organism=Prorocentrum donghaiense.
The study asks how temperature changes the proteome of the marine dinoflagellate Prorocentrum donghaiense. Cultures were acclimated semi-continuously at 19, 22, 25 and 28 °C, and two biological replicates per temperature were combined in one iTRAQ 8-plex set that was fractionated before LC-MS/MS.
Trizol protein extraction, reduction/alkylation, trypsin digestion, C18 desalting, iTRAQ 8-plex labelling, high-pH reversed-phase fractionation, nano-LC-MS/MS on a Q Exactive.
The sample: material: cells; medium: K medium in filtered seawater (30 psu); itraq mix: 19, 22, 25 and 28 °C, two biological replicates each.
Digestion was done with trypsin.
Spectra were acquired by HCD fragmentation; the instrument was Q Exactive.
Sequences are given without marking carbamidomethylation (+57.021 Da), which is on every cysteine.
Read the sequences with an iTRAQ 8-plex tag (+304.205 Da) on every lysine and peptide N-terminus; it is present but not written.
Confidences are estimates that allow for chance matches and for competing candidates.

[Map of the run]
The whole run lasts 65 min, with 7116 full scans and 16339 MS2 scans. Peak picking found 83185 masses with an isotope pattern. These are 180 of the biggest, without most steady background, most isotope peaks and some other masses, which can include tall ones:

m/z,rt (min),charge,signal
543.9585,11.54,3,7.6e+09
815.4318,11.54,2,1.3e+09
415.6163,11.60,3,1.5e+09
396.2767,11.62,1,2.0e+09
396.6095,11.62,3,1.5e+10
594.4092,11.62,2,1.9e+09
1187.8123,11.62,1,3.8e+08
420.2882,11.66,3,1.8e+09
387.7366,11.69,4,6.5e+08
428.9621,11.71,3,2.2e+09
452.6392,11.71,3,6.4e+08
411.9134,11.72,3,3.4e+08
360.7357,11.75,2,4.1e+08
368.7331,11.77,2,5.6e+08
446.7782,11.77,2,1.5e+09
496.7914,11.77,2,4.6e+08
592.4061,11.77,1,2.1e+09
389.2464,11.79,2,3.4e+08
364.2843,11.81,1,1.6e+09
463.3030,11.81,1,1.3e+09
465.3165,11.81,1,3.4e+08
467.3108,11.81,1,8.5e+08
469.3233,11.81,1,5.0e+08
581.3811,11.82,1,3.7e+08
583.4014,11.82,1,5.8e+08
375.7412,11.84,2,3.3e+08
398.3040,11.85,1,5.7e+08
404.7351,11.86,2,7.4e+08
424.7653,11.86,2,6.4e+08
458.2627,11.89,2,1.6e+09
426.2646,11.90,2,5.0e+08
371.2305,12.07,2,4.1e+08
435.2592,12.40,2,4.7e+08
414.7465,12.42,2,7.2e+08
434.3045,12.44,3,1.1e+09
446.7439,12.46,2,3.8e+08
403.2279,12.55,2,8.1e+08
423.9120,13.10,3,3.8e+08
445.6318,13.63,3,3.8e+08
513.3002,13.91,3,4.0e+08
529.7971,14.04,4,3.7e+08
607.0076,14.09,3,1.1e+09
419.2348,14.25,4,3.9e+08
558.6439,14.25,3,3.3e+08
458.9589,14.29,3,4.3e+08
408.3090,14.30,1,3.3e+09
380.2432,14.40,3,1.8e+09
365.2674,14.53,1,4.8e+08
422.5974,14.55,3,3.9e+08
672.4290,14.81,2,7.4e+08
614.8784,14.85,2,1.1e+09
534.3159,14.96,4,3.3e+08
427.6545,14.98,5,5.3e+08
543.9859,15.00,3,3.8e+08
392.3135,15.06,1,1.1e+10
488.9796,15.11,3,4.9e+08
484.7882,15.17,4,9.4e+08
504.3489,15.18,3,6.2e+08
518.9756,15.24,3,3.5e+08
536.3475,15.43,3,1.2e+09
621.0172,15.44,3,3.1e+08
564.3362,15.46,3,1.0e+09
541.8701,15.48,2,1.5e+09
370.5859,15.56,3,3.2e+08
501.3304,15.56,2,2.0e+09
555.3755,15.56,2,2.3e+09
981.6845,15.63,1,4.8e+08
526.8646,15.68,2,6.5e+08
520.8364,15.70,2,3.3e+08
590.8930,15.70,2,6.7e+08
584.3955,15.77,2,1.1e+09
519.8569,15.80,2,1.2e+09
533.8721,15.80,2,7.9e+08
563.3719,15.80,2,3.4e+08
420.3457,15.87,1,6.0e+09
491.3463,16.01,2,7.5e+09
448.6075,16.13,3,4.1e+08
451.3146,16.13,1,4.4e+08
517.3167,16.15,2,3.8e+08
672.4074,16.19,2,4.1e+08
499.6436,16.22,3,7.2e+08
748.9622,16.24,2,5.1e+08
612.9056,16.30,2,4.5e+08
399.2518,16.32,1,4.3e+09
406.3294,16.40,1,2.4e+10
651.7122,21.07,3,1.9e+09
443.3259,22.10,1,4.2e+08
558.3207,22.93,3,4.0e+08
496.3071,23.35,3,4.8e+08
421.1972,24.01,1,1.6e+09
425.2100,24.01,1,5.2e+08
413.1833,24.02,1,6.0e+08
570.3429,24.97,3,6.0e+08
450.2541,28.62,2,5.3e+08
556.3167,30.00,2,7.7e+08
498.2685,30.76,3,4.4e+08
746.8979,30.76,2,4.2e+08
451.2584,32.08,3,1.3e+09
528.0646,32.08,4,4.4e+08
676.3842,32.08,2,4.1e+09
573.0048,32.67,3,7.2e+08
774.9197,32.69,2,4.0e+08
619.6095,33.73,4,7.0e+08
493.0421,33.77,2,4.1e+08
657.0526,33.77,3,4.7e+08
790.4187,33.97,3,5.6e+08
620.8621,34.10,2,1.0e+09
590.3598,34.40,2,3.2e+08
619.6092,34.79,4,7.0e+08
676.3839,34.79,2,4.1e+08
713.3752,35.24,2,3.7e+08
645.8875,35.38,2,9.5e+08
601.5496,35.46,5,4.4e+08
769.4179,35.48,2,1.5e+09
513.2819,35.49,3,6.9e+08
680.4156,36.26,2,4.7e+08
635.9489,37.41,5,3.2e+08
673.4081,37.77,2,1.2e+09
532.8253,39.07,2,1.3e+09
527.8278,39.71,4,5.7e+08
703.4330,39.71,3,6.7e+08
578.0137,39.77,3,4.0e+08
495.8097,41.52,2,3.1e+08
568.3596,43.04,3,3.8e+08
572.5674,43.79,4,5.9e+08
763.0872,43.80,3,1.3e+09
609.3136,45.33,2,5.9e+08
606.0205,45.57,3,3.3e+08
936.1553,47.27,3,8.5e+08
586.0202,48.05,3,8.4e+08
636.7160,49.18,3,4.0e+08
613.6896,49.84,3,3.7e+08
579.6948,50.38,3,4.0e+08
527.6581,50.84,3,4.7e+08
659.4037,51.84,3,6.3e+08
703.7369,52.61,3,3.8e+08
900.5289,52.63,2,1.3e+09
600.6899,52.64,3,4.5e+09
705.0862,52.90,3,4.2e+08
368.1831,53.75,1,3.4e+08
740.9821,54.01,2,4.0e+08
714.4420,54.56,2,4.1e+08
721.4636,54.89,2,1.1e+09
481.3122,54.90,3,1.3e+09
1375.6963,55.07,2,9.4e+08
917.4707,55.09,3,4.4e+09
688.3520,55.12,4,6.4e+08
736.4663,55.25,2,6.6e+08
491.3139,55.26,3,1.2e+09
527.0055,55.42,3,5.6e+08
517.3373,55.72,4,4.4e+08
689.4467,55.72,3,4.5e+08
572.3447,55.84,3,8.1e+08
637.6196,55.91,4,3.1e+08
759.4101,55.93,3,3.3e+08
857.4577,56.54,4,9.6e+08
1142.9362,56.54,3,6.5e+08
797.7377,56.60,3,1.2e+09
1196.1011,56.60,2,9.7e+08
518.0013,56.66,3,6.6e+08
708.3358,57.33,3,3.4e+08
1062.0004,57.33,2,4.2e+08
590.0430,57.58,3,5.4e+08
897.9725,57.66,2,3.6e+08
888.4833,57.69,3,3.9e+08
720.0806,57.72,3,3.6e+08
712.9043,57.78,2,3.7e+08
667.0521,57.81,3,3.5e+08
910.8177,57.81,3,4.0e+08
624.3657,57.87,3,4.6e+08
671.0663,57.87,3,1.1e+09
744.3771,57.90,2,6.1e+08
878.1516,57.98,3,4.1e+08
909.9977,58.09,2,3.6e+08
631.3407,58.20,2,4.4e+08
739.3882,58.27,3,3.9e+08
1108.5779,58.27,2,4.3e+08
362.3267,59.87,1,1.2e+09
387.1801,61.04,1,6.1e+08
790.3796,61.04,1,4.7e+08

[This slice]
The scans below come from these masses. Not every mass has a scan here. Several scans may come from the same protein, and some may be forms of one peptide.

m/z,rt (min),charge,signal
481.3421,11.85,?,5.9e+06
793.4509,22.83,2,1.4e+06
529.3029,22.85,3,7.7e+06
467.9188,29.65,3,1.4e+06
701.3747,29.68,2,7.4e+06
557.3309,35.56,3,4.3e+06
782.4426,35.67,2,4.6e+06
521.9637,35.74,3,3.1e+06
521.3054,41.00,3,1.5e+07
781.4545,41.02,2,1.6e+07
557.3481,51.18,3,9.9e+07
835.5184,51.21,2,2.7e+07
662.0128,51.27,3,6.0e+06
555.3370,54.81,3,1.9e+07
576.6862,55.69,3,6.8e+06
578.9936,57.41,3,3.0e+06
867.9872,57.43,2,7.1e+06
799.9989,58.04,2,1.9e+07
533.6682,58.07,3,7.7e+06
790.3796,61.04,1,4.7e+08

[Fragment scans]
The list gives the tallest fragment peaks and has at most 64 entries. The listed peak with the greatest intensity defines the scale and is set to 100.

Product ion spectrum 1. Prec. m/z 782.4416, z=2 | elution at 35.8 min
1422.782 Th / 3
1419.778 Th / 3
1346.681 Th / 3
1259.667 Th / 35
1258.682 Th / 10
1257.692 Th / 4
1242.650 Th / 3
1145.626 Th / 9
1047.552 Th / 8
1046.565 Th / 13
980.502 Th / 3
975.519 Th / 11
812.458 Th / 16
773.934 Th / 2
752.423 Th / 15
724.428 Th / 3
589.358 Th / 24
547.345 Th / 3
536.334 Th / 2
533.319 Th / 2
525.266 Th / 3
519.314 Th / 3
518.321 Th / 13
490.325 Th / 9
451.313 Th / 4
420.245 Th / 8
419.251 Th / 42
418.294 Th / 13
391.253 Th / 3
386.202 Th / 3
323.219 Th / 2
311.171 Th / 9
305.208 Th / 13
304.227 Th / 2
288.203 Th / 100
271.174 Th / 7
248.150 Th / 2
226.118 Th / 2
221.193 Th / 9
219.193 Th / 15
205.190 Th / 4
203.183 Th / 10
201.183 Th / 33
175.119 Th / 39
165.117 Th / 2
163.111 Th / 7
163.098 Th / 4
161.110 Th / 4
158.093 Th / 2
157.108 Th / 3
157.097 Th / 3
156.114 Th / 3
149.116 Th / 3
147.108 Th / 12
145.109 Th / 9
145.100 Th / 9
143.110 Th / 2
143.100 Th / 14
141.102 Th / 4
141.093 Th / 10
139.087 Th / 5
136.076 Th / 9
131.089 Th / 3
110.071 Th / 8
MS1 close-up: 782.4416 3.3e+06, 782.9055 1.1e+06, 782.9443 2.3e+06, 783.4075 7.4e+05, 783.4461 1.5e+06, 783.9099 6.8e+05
Proposed peptides:
1. NVAYPVNVDIR: probable, 90%
Source protein: GPN-loop GTPase (PCOR1329_LOCUS11362, A0ABN9QII4, Prorocentrum cordatum)
Fragment assignments: 136.076 immonium Y | 157.108 y1-H2O | 158.093 y1-NH3 | 175.119 y1 | 271.174 y2-NH3 | 288.203 y2 | 305.208 tag ion | 311.171 internal PVN | 386.202 y3-NH3 | 391.253 a1 | 419.251 b1 | 490.325 a2 | 518.321 b2 | 525.266 internal PVNVD | 589.358 b3 | 724.428 a4 | 752.423 b4 | 773.934 precursor-NH3++ | 812.458 y7 | 975.519 y8 | 1046.565 y9 | 1145.626 y10 | 1258.682 b9-H2O | 1259.667 b9-NH3

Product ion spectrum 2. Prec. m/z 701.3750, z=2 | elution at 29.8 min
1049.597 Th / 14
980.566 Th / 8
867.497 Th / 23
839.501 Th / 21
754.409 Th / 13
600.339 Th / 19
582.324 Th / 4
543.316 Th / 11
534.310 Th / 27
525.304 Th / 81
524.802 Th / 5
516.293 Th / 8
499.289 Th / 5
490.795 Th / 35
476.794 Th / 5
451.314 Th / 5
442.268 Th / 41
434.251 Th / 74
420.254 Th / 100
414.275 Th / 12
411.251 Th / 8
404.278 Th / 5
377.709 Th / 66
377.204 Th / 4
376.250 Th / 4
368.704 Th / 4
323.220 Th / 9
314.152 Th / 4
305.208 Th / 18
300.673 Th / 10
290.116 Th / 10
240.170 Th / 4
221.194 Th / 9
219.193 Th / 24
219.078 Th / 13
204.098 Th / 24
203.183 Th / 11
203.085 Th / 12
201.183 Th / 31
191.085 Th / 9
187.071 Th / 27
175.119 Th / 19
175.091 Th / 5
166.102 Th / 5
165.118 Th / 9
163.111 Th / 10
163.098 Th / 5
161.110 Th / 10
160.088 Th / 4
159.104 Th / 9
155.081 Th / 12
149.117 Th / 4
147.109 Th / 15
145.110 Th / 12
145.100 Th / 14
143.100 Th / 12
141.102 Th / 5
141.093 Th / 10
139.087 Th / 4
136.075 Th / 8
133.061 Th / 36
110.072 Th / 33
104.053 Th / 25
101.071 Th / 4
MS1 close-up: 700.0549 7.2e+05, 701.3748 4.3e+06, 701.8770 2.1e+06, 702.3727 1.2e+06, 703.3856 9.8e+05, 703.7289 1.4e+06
Proposed peptides:
1. HTGPGILSMAN: secure, 99%
Source protein: Peptidyl-prolyl cis-trans isomerase (PCOR1329_LOCUS10682, A0ABN9QIH5, Prorocentrum cordatum)
Fragment assignments: 104.053 immonium M | 110.072 immonium H | 133.061 y1 | 155.081 internal GP | 175.091 internal MA-CO | 187.071 y2-NH3 | 191.085 internal SM-CO | 203.085 internal MA | 204.098 y2 | 219.078 internal SM | 290.116 internal SMA | 368.704 b5-H2O++ | 377.709 b5++ | 414.275 a1 | 434.251 b6++ | 442.268 b1 | 490.795 b7++ | 525.304 b2-H2O | 534.310 b8++ | 543.316 b2 | 582.324 b3-H2O | 600.339 b3 | 754.409 b5 | 839.501 a6 | 867.497 b6 | 980.566 b7 | 1049.597 b8-H2O

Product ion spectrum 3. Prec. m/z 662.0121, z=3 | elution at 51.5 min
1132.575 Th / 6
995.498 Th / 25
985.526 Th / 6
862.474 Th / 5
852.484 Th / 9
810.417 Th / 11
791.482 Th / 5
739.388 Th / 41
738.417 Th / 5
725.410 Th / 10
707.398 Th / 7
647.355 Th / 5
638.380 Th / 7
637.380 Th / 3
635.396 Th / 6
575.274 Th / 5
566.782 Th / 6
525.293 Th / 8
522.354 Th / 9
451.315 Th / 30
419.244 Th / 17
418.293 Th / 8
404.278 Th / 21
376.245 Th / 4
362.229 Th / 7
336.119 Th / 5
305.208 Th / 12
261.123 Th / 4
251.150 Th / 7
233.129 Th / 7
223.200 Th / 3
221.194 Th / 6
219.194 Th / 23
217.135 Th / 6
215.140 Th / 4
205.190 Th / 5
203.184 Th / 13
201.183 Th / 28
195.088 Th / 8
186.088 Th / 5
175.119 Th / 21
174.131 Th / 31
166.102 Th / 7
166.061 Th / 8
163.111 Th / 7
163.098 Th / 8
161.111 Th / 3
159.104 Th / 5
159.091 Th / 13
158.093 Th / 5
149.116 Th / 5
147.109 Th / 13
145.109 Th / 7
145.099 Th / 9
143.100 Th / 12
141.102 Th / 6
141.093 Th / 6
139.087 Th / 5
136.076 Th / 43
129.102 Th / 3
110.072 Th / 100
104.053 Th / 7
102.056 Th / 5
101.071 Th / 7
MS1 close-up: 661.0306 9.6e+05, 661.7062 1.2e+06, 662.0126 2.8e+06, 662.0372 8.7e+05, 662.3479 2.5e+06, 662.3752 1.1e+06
Proposed peptides: no peptide assigned

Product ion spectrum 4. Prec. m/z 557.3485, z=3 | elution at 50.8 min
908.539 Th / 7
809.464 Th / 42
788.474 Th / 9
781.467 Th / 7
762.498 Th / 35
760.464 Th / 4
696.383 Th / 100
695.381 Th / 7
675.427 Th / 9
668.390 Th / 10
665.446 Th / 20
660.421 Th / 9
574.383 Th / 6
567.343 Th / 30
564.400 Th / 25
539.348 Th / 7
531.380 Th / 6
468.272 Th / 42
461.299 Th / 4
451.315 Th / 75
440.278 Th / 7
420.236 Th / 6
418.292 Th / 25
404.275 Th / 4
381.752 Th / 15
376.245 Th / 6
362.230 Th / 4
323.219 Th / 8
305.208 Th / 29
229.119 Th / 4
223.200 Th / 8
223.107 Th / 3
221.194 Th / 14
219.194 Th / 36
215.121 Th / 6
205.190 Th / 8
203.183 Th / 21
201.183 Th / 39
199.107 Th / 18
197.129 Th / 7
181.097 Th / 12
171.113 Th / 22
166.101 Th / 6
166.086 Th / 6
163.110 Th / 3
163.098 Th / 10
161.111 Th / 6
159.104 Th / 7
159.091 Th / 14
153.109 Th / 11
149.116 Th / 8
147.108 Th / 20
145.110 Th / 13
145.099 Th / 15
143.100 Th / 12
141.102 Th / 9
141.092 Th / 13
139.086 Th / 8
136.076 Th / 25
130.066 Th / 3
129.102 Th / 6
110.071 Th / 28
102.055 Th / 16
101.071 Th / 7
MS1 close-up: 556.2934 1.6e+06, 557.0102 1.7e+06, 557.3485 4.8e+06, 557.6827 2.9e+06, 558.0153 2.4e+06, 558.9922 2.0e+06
Proposed peptides:
1. YVELVPTIK: secure, 99%
Source protein: FAD-binding FR-type domain-containing protein (PCOR1329_LOCUS68538, A0ABN9WLQ7, Prorocentrum cordatum)
Fragment assignments: 102.055 immonium E | 136.076 immonium Y | 171.113 internal PT-CO | 181.097 internal PT-H2O | 197.129 internal VP | 199.107 internal PT | 229.119 internal VE | 305.208 tag ion | 381.752 y4++ | 440.278 a1 | 451.315 y1 | 468.272 b1 | 539.348 a2 | 564.400 y2 | 567.343 b2 | 665.446 y3 | 668.390 a3 | 696.383 b3 | 762.498 y4 | 781.467 a4 | 809.464 b4 | 908.539 b5

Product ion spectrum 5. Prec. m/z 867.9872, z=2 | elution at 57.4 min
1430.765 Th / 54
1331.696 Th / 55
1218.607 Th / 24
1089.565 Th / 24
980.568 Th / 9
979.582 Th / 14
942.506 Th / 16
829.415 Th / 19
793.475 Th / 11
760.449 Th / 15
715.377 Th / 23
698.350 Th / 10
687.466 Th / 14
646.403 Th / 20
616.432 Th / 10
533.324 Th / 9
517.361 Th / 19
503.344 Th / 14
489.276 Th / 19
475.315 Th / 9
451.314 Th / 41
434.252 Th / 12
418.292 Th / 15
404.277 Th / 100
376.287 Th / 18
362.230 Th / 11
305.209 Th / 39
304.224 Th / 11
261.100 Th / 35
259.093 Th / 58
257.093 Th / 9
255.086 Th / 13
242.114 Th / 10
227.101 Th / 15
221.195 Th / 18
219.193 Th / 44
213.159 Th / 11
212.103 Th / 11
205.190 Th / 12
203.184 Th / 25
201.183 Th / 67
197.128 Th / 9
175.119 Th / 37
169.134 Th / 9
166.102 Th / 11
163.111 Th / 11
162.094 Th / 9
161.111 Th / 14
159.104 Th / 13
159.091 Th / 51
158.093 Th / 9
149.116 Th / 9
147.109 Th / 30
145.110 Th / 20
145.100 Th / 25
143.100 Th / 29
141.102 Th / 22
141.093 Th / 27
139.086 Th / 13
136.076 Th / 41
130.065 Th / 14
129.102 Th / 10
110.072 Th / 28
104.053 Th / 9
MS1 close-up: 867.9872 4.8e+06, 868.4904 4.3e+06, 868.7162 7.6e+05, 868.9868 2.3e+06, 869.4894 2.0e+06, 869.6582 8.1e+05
Proposed peptides:
1. VLEFINPELNSR: secure, 99%
Source protein: ABC1 atypical kinase-like domain-containing protein (PCOR1329_LOCUS33145, A0ABN9SW45, Prorocentrum cordatum)
Fragment assignments: 158.093 y1-NH3 | 175.119 y1 | 305.209 tag ion | 376.287 a1 | 404.277 b1 | 489.276 y4 | 517.361 b2 | 646.403 b3 | 698.350 y6-NH3 | 715.377 y6 | 793.475 b4 | 829.415 y7 | 942.506 y8 | 1089.565 y9 | 1218.607 y10 | 1331.696 y11

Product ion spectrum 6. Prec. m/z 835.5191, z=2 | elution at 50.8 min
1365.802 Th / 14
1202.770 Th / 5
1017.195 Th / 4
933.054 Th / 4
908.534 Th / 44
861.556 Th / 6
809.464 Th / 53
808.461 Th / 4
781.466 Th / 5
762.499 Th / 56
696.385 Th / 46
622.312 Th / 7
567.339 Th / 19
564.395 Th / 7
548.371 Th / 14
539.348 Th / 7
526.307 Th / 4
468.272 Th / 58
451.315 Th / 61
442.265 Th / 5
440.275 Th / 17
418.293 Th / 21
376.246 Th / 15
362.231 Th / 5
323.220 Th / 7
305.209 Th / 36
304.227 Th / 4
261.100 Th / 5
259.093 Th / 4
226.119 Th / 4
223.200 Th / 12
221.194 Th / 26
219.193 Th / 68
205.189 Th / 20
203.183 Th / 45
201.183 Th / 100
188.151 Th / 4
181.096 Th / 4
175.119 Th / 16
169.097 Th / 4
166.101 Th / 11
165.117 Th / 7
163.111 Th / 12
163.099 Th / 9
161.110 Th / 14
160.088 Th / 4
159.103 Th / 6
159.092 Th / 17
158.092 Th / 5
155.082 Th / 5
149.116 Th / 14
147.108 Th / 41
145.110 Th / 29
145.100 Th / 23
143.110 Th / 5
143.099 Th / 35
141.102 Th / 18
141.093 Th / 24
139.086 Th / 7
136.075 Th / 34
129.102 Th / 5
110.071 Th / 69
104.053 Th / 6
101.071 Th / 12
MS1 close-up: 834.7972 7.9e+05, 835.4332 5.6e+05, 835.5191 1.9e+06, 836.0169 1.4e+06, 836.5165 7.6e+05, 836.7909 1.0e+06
Same neutral mass as scan 4, at another charge and at about the same time. The peaks in common include that scan's b1, b2, b3, b4, b5, y1, y2 and y4.
Proposed peptides:
1. YVELVPTIK: secure, 99%
Source protein: FAD-binding FR-type domain-containing protein (PCOR1329_LOCUS68538, A0ABN9WLQ7, Prorocentrum cordatum)
Fragment assignments: 136.075 immonium Y | 305.209 tag ion | 440.275 a1 | 451.315 y1 | 468.272 b1 | 539.348 a2 | 564.395 y2 | 567.339 b2 | 696.385 b3 | 762.499 y4 | 781.466 a4 | 809.464 b4 | 861.556 y5 | 908.534 b5 | 1202.770 y8

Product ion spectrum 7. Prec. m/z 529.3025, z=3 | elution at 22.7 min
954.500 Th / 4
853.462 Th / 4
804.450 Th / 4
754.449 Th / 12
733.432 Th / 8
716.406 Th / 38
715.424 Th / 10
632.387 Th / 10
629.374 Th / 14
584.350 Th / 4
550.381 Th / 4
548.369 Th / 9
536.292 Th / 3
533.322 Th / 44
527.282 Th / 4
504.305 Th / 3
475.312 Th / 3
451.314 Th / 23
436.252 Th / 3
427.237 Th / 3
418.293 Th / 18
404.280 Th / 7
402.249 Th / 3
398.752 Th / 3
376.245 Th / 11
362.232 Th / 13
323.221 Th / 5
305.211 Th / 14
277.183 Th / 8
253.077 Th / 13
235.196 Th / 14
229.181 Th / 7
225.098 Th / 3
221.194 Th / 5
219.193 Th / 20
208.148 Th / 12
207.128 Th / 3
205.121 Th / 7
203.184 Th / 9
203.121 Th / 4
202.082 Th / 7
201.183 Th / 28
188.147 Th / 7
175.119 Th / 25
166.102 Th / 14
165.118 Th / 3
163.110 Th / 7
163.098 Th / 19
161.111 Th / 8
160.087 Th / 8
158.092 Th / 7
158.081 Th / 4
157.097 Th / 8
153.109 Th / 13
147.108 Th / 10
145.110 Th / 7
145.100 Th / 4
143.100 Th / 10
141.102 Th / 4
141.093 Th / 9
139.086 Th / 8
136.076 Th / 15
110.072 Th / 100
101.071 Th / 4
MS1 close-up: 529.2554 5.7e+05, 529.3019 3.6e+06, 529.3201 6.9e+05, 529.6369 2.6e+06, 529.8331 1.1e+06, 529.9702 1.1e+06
Proposed peptides:
1. LDVTHSNLVQR: secure, 99%
Source protein: CAP-Gly domain-containing protein (PCOR1329_LOCUS39408, A0ABN9TJ15, Prorocentrum cordatum)
Fragment assignments: 101.071 immonium Q | 110.072 immonium H | 158.092 y1-NH3 | 175.119 y1 | 202.082 internal SN | 225.098 internal HS | 305.211 tag ion | 402.249 y3 | 418.293 b1 | 427.237 y7++ | 527.282 b7-H2O++ | 533.322 b2 | 536.292 b7++ | 629.374 y5 | 632.387 b3 | 715.424 b4-H2O | 716.406 y6 | 733.432 b4 | 853.462 y7 | 954.500 y8

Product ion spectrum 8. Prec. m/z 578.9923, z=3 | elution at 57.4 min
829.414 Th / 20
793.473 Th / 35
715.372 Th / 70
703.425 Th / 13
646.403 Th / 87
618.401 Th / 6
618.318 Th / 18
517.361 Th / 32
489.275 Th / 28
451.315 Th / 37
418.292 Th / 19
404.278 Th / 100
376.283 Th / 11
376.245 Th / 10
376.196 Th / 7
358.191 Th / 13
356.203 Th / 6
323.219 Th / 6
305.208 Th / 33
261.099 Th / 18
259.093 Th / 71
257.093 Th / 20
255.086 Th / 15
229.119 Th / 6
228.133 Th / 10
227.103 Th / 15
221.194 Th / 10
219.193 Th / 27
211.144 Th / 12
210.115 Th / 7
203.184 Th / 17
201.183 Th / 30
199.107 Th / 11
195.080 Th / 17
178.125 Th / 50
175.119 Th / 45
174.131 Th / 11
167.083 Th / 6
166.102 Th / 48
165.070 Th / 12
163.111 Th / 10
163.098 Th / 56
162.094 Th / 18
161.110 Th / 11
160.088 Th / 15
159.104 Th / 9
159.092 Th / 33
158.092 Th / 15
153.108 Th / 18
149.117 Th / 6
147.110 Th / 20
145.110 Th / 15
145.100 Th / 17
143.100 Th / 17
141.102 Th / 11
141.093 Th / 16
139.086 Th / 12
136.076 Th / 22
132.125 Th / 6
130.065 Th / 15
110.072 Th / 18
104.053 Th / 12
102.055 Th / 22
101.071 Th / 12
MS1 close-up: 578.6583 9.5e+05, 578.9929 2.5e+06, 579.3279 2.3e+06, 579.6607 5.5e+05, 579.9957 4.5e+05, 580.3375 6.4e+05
The same neutral mass as scan 5, at another charge and at about the same time. Recurring here: scan 5's b1, b2, b3, b4, y1, y4, y6 and y7.
Proposed peptides:
1. VLEFINPELNSR: secure, 99%
Source protein: ABC1 atypical kinase-like domain-containing protein (PCOR1329_LOCUS33145, A0ABN9SW45, Prorocentrum cordatum)
Fragment assignments: 102.055 immonium E | 158.092 y1-NH3 | 175.119 y1 | 358.191 y6++ | 376.196 y3 | 376.283 a1 | 404.278 b1 | 489.275 y4 | 517.361 b2 | 618.318 y5 | 618.401 a3 | 646.403 b3 | 715.372 y6 | 793.473 b4 | 829.414 y7

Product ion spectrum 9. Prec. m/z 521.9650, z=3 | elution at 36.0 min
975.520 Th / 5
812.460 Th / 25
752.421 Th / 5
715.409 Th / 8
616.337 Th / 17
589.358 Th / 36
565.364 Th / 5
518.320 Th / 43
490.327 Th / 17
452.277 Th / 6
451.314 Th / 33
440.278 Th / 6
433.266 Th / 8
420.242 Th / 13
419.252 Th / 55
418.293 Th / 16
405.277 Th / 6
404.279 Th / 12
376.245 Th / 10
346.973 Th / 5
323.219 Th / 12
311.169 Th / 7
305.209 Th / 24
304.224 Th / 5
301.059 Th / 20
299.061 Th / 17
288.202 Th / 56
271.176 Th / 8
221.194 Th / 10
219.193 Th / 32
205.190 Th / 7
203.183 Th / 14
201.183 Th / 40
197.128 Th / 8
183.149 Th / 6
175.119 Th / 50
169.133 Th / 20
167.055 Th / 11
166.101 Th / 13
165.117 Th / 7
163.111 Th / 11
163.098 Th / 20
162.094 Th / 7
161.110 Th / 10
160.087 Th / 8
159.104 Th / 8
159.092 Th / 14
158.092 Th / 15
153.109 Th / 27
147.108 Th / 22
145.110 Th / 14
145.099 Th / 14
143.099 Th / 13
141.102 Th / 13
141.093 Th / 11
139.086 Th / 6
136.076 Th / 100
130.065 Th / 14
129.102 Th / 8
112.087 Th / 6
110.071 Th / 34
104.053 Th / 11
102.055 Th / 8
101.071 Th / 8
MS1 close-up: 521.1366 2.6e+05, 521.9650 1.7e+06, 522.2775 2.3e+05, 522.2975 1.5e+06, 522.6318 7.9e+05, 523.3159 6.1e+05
Same neutral mass as scan 1, at another charge and at about the same time. Recurring here: scan 1's b1, b2, b3, b4, y1, y2, y7 and y8.
Proposed peptides:
1. NVAYPVNVDIR: secure, 98%
Source protein: GPN-loop GTPase (PCOR1329_LOCUS11362, A0ABN9QII4, Prorocentrum cordatum)
Fragment assignments: 112.087 immonium R-NH3 | 136.076 immonium Y | 158.092 y1-NH3 | 175.119 y1 | 271.176 y2-NH3 | 288.202 y2 | 305.209 tag ion | 311.169 internal PVN | 419.252 b1 | 490.327 a2 | 518.320 b2 | 589.358 b3 | 616.337 y5 | 715.409 y6 | 752.421 b4 | 812.460 y7 | 975.520 y8

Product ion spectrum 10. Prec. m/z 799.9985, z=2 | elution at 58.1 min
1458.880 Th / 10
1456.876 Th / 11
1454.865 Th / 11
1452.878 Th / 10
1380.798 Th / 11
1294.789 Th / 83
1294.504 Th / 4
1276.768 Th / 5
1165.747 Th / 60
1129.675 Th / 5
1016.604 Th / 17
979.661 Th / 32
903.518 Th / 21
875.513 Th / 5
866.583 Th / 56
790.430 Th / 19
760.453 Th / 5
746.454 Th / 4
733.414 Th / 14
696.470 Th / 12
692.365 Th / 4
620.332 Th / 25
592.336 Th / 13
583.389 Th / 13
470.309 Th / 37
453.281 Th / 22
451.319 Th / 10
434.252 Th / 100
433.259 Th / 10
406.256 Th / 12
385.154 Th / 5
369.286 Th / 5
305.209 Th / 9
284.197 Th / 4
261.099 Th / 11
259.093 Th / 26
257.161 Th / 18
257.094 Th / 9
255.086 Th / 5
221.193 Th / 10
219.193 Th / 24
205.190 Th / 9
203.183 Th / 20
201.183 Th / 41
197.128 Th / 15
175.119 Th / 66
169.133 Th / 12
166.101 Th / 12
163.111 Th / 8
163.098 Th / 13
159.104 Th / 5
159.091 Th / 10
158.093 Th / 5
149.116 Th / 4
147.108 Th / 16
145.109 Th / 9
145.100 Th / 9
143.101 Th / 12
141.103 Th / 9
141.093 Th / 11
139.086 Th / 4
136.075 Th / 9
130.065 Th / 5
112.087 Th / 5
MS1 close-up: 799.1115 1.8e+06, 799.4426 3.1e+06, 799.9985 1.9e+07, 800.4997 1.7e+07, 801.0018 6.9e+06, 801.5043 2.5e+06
Proposed peptides:
1. EWLGLLLPVVR: secure, 99%
Source protein: SET domain-containing protein (PCOR1329_LOCUS36400, A0ABN9T911, Prorocentrum cordatum)
Fragment assignments: 112.087 immonium R-NH3 | 158.093 y1-NH3 | 159.091 immonium W | 169.133 internal PV-CO | 175.119 y1 | 197.128 internal PV | 257.161 y2-NH3 | 284.197 internal LGL | 305.209 tag ion | 406.256 a1 | 434.252 b1 | 453.281 y4-NH3 | 470.309 y4 | 583.389 y5 | 592.336 a2 | 620.332 b2 | 696.470 y6 | 733.414 b3 | 790.430 b4 | 866.583 y8 | 903.518 b5 | 979.661 y9 | 1016.604 b6 | 1129.675 b7 | 1165.747 y10

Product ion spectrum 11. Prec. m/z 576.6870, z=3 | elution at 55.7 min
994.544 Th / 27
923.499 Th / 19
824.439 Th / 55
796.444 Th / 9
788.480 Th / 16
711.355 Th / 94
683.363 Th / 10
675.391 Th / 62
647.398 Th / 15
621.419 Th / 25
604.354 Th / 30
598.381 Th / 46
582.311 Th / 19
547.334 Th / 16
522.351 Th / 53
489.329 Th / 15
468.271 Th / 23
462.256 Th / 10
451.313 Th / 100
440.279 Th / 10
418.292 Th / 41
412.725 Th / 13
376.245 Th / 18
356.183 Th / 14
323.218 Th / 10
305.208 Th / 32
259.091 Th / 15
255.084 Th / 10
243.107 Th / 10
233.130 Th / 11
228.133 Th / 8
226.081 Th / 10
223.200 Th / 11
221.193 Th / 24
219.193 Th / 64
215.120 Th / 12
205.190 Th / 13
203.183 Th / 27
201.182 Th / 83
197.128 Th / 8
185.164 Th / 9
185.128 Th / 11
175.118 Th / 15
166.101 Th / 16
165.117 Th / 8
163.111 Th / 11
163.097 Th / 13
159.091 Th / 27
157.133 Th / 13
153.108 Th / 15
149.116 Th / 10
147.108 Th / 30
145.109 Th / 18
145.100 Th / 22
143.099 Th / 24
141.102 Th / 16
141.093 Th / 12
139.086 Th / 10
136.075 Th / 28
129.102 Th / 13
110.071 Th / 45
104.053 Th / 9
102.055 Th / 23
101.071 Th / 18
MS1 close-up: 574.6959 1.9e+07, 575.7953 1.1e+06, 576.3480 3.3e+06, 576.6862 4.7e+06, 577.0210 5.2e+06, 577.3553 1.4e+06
Proposed peptides:
1. YNEIVAIVAK: secure, 99%
Source protein: IF140/IFT172/WDR19 TPR domain-containing protein (PCOR1329_LOCUS37471, A0ABN9TBI3, Prorocentrum cordatum)
Fragment assignments: 102.055 immonium E | 136.075 immonium Y | 305.208 tag ion | 440.279 a1 | 451.313 y1 | 468.271 b1 | 522.351 y2 | 582.311 b2 | 621.419 y3 | 683.363 a3 | 711.355 b3 | 796.444 a4 | 824.439 b4 | 923.499 b5 | 994.544 b6

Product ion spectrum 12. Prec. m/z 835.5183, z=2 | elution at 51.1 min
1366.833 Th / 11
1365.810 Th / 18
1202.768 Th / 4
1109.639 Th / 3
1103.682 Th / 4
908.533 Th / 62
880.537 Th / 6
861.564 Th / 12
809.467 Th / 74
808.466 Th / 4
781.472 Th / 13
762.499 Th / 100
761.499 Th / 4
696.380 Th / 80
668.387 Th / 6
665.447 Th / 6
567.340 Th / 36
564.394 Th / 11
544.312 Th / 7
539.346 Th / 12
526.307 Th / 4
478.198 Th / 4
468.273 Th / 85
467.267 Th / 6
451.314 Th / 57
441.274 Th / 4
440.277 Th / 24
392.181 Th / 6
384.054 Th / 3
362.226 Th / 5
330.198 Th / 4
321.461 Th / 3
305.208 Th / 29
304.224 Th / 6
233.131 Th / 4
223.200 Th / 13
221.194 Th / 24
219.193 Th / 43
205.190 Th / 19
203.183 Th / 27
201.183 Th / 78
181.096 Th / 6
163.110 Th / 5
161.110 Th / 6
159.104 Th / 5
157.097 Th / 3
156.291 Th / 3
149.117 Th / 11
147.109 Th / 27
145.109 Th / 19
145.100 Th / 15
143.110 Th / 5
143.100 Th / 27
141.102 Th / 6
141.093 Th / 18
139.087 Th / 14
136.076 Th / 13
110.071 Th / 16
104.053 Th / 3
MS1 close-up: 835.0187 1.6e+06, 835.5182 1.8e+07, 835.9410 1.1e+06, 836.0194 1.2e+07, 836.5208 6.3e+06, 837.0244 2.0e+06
The same precursor as scan 6 and at about the same time. The peaks in common include that scan's b3, b4, b5, y1, y2, y4, y5 and y8.
Proposed peptides:
1. YVELVPTIK: secure, 99%
Source protein: FAD-binding FR-type domain-containing protein (PCOR1329_LOCUS68538, A0ABN9WLQ7, Prorocentrum cordatum)
Fragment assignments: 136.076 immonium Y | 305.208 tag ion | 440.277 a1 | 451.314 y1 | 468.273 b1 | 539.346 a2 | 564.394 y2 | 567.340 b2 | 665.447 y3 | 668.387 a3 | 696.380 b3 | 762.499 y4 | 781.472 a4 | 809.467 b4 | 861.564 y5 | 880.537 a5 | 908.533 b5 | 1103.682 y7 | 1202.768 y8

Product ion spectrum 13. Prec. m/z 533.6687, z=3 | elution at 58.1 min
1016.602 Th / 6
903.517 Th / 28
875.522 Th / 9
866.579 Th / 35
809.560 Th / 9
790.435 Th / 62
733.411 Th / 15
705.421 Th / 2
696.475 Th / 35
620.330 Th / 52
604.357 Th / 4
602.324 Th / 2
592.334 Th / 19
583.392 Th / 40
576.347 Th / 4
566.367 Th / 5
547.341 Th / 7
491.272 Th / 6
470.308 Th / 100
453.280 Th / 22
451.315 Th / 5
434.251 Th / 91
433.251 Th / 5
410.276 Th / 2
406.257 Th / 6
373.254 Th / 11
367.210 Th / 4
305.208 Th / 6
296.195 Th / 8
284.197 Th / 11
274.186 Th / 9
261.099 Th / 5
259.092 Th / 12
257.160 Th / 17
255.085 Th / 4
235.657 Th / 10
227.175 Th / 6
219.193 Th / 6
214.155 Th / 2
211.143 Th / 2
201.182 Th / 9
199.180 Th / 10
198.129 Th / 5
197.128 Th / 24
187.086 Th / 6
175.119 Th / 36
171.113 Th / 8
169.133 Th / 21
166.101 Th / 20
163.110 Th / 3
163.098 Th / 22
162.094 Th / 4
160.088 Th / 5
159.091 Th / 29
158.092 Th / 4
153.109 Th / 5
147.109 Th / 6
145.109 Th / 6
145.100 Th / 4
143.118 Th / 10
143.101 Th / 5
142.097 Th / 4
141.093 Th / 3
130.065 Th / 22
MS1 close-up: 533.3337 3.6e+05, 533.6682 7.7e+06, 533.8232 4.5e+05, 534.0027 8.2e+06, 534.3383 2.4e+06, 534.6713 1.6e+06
The same neutral mass as scan 10, in a different charge state and at about the same time. Shared peaks include that scan's b4, b5, b6, y1, y4, y5, y6 and y8.
Proposed peptides:
1. EWLGLLLPVVR: secure, 99%
Source protein: SET domain-containing protein (PCOR1329_LOCUS36400, A0ABN9T911, Prorocentrum cordatum)
Fragment assignments: 143.118 internal LG-CO | 158.092 y1-NH3 | 159.091 immonium W | 169.133 internal PV-CO | 171.113 internal LG | 175.119 y1 | 197.128 internal PV | 199.180 internal LL-CO | 211.143 internal LP | 227.175 internal LL | 235.657 y4++ | 257.160 y2-NH3 | 274.186 y2 | 284.197 internal LGL | 296.195 internal PVV | 373.254 y3 | 406.257 a1 | 434.251 b1 | 453.280 y4-NH3 | 470.308 y4 | 566.367 y5-NH3 | 583.392 y5 | 592.334 a2 | 602.324 b2-H2O | 620.330 b2 | 696.475 y6 | 705.421 a3 | 733.411 b3 | 790.435 b4 | 809.560 y7 | 866.579 y8 | 875.522 a5 | 903.517 b5 | 1016.602 b6

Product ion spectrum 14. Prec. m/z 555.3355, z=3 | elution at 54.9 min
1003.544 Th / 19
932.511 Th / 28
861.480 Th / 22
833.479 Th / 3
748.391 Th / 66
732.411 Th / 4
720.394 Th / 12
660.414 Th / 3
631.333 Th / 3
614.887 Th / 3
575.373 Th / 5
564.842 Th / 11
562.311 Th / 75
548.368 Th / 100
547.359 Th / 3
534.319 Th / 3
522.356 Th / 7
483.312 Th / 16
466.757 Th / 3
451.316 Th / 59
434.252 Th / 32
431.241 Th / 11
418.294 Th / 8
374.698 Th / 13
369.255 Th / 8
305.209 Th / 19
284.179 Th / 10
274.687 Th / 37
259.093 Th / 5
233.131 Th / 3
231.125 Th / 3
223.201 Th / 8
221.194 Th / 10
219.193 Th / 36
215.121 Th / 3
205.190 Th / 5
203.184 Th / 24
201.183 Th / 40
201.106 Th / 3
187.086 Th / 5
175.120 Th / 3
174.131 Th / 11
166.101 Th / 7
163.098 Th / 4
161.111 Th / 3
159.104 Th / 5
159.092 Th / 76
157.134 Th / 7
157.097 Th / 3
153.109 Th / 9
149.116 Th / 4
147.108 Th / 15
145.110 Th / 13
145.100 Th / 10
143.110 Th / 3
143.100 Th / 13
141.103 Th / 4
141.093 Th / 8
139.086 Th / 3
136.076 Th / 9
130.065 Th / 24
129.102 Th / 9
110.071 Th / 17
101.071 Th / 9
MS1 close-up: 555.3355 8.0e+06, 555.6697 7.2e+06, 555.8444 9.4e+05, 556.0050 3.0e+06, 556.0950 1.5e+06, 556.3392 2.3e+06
Proposed peptides:
1. EQWLAALPK: secure, 98%
Source protein: Uncharacterized protein (PCOR1329_LOCUS63236, A0ABN9W341, Prorocentrum cordatum)
Fragment assignments: 101.071 immonium Q | 159.092 immonium W | 274.687 y2++ | 305.209 tag ion | 434.252 b1 | 451.316 y1 | 534.319 a2 | 548.368 y2 | 562.311 b2 | 720.394 a3 | 748.391 b3 | 833.479 a4 | 861.480 b4 | 932.511 b5 | 1003.544 b6

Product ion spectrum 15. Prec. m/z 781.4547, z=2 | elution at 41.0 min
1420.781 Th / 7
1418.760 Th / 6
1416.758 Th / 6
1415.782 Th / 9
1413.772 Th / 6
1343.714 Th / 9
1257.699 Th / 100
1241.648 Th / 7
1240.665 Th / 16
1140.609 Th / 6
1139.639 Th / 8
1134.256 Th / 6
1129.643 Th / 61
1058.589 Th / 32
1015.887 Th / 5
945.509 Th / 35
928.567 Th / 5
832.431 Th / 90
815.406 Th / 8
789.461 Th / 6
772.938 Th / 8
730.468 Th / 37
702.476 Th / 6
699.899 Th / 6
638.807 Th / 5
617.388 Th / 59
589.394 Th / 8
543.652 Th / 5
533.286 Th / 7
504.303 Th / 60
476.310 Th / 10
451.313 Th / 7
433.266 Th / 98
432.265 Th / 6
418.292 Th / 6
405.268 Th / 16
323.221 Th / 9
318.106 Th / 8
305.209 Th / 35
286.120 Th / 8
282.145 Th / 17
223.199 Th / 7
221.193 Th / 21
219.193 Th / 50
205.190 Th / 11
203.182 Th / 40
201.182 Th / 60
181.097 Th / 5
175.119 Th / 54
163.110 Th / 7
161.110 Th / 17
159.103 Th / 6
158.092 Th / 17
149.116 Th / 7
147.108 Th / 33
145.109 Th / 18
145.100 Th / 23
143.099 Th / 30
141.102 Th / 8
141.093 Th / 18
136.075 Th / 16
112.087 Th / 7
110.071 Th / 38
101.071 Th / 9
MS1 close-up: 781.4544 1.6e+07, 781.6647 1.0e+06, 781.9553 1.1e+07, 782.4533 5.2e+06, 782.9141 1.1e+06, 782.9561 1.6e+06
Proposed peptides:
1. QALLPTTVQMR: probable, 95%
Source protein: Uncharacterized protein (PCOR1329_LOCUS63236, A0ABN9W341, Prorocentrum cordatum)
Fragment assignments: 101.071 immonium Q | 112.087 immonium R-NH3 | 158.092 y1-NH3 | 175.119 y1 | 305.209 tag ion | 405.268 a1 | 433.266 b1 | 476.310 a2 | 504.303 b2 | 533.286 y4 | 589.394 a3 | 617.388 b3 | 702.476 a4 | 730.468 b4 | 772.938 precursor-NH3++ | 815.406 y7-NH3 | 832.431 y7 | 928.567 b6 | 945.509 y8 | 1058.589 y9 | 1129.643 y10

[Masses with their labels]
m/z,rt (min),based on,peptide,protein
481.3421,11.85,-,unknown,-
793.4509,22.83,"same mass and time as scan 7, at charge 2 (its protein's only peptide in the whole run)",LDVTHSNLVQR,CAP-Gly domain-containing protein (A0ABN9TJ15) (rests on one peptide)
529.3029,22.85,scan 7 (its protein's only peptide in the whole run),LDVTHSNLVQR,CAP-Gly domain-containing protein (A0ABN9TJ15) (rests on one peptide)
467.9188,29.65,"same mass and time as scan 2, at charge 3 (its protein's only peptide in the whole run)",HTGPGILSMAN,Peptidyl-prolyl cis-trans isomerase (A0ABN9QIH5) (rests on one peptide)
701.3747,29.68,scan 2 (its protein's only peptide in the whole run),HTGPGILSMAN,Peptidyl-prolyl cis-trans isomerase (A0ABN9QIH5) (rests on one peptide)
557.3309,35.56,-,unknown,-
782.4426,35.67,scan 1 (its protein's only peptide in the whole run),NVAYPVNVDIR,GPN-loop GTPase (A0ABN9QII4) (rests on one peptide)
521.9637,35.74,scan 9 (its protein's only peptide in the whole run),NVAYPVNVDIR,GPN-loop GTPase (A0ABN9QII4) (rests on one peptide)
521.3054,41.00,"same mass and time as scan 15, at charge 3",QALLPTTVQMR,Uncharacterized protein (A0ABN9W341)
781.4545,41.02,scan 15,QALLPTTVQMR,Uncharacterized protein (A0ABN9W341)
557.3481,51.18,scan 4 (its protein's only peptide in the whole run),YVELVPTIK,FAD-binding FR-type domain-containing protein (A0ABN9WLQ7) (rests on one peptide)
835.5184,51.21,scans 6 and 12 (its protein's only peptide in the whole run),YVELVPTIK,FAD-binding FR-type domain-containing protein (A0ABN9WLQ7) (rests on one peptide)
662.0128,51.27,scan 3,unknown,-
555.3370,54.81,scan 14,EQWLAALPK,Uncharacterized protein (A0ABN9W341)
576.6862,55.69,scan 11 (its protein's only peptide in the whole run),YNEIVAIVAK,IF140/IFT172/WDR19 TPR domain-containing protein (A0ABN9TBI3) (rests on one peptide)
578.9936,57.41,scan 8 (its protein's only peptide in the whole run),VLEFINPELNSR,ABC1 atypical kinase-like domain-containing protein (A0ABN9SW45) (rests on one peptide)
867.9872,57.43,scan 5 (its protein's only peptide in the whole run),VLEFINPELNSR,ABC1 atypical kinase-like domain-containing protein (A0ABN9SW45) (rests on one peptide)
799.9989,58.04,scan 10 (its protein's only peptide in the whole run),EWLGLLLPVVR,SET domain-containing protein (A0ABN9T911) (rests on one peptide)
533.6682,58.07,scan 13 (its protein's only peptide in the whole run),EWLGLLLPVVR,SET domain-containing protein (A0ABN9T911) (rests on one peptide)
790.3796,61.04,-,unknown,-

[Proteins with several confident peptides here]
- Scans 14 and 15: 2 peptides of Uncharacterized protein (PCOR1329_LOCUS63236, A0ABN9W341, Prorocentrum cordatum). These scans cover residues 51-59 and 107-117 of its 406 residues.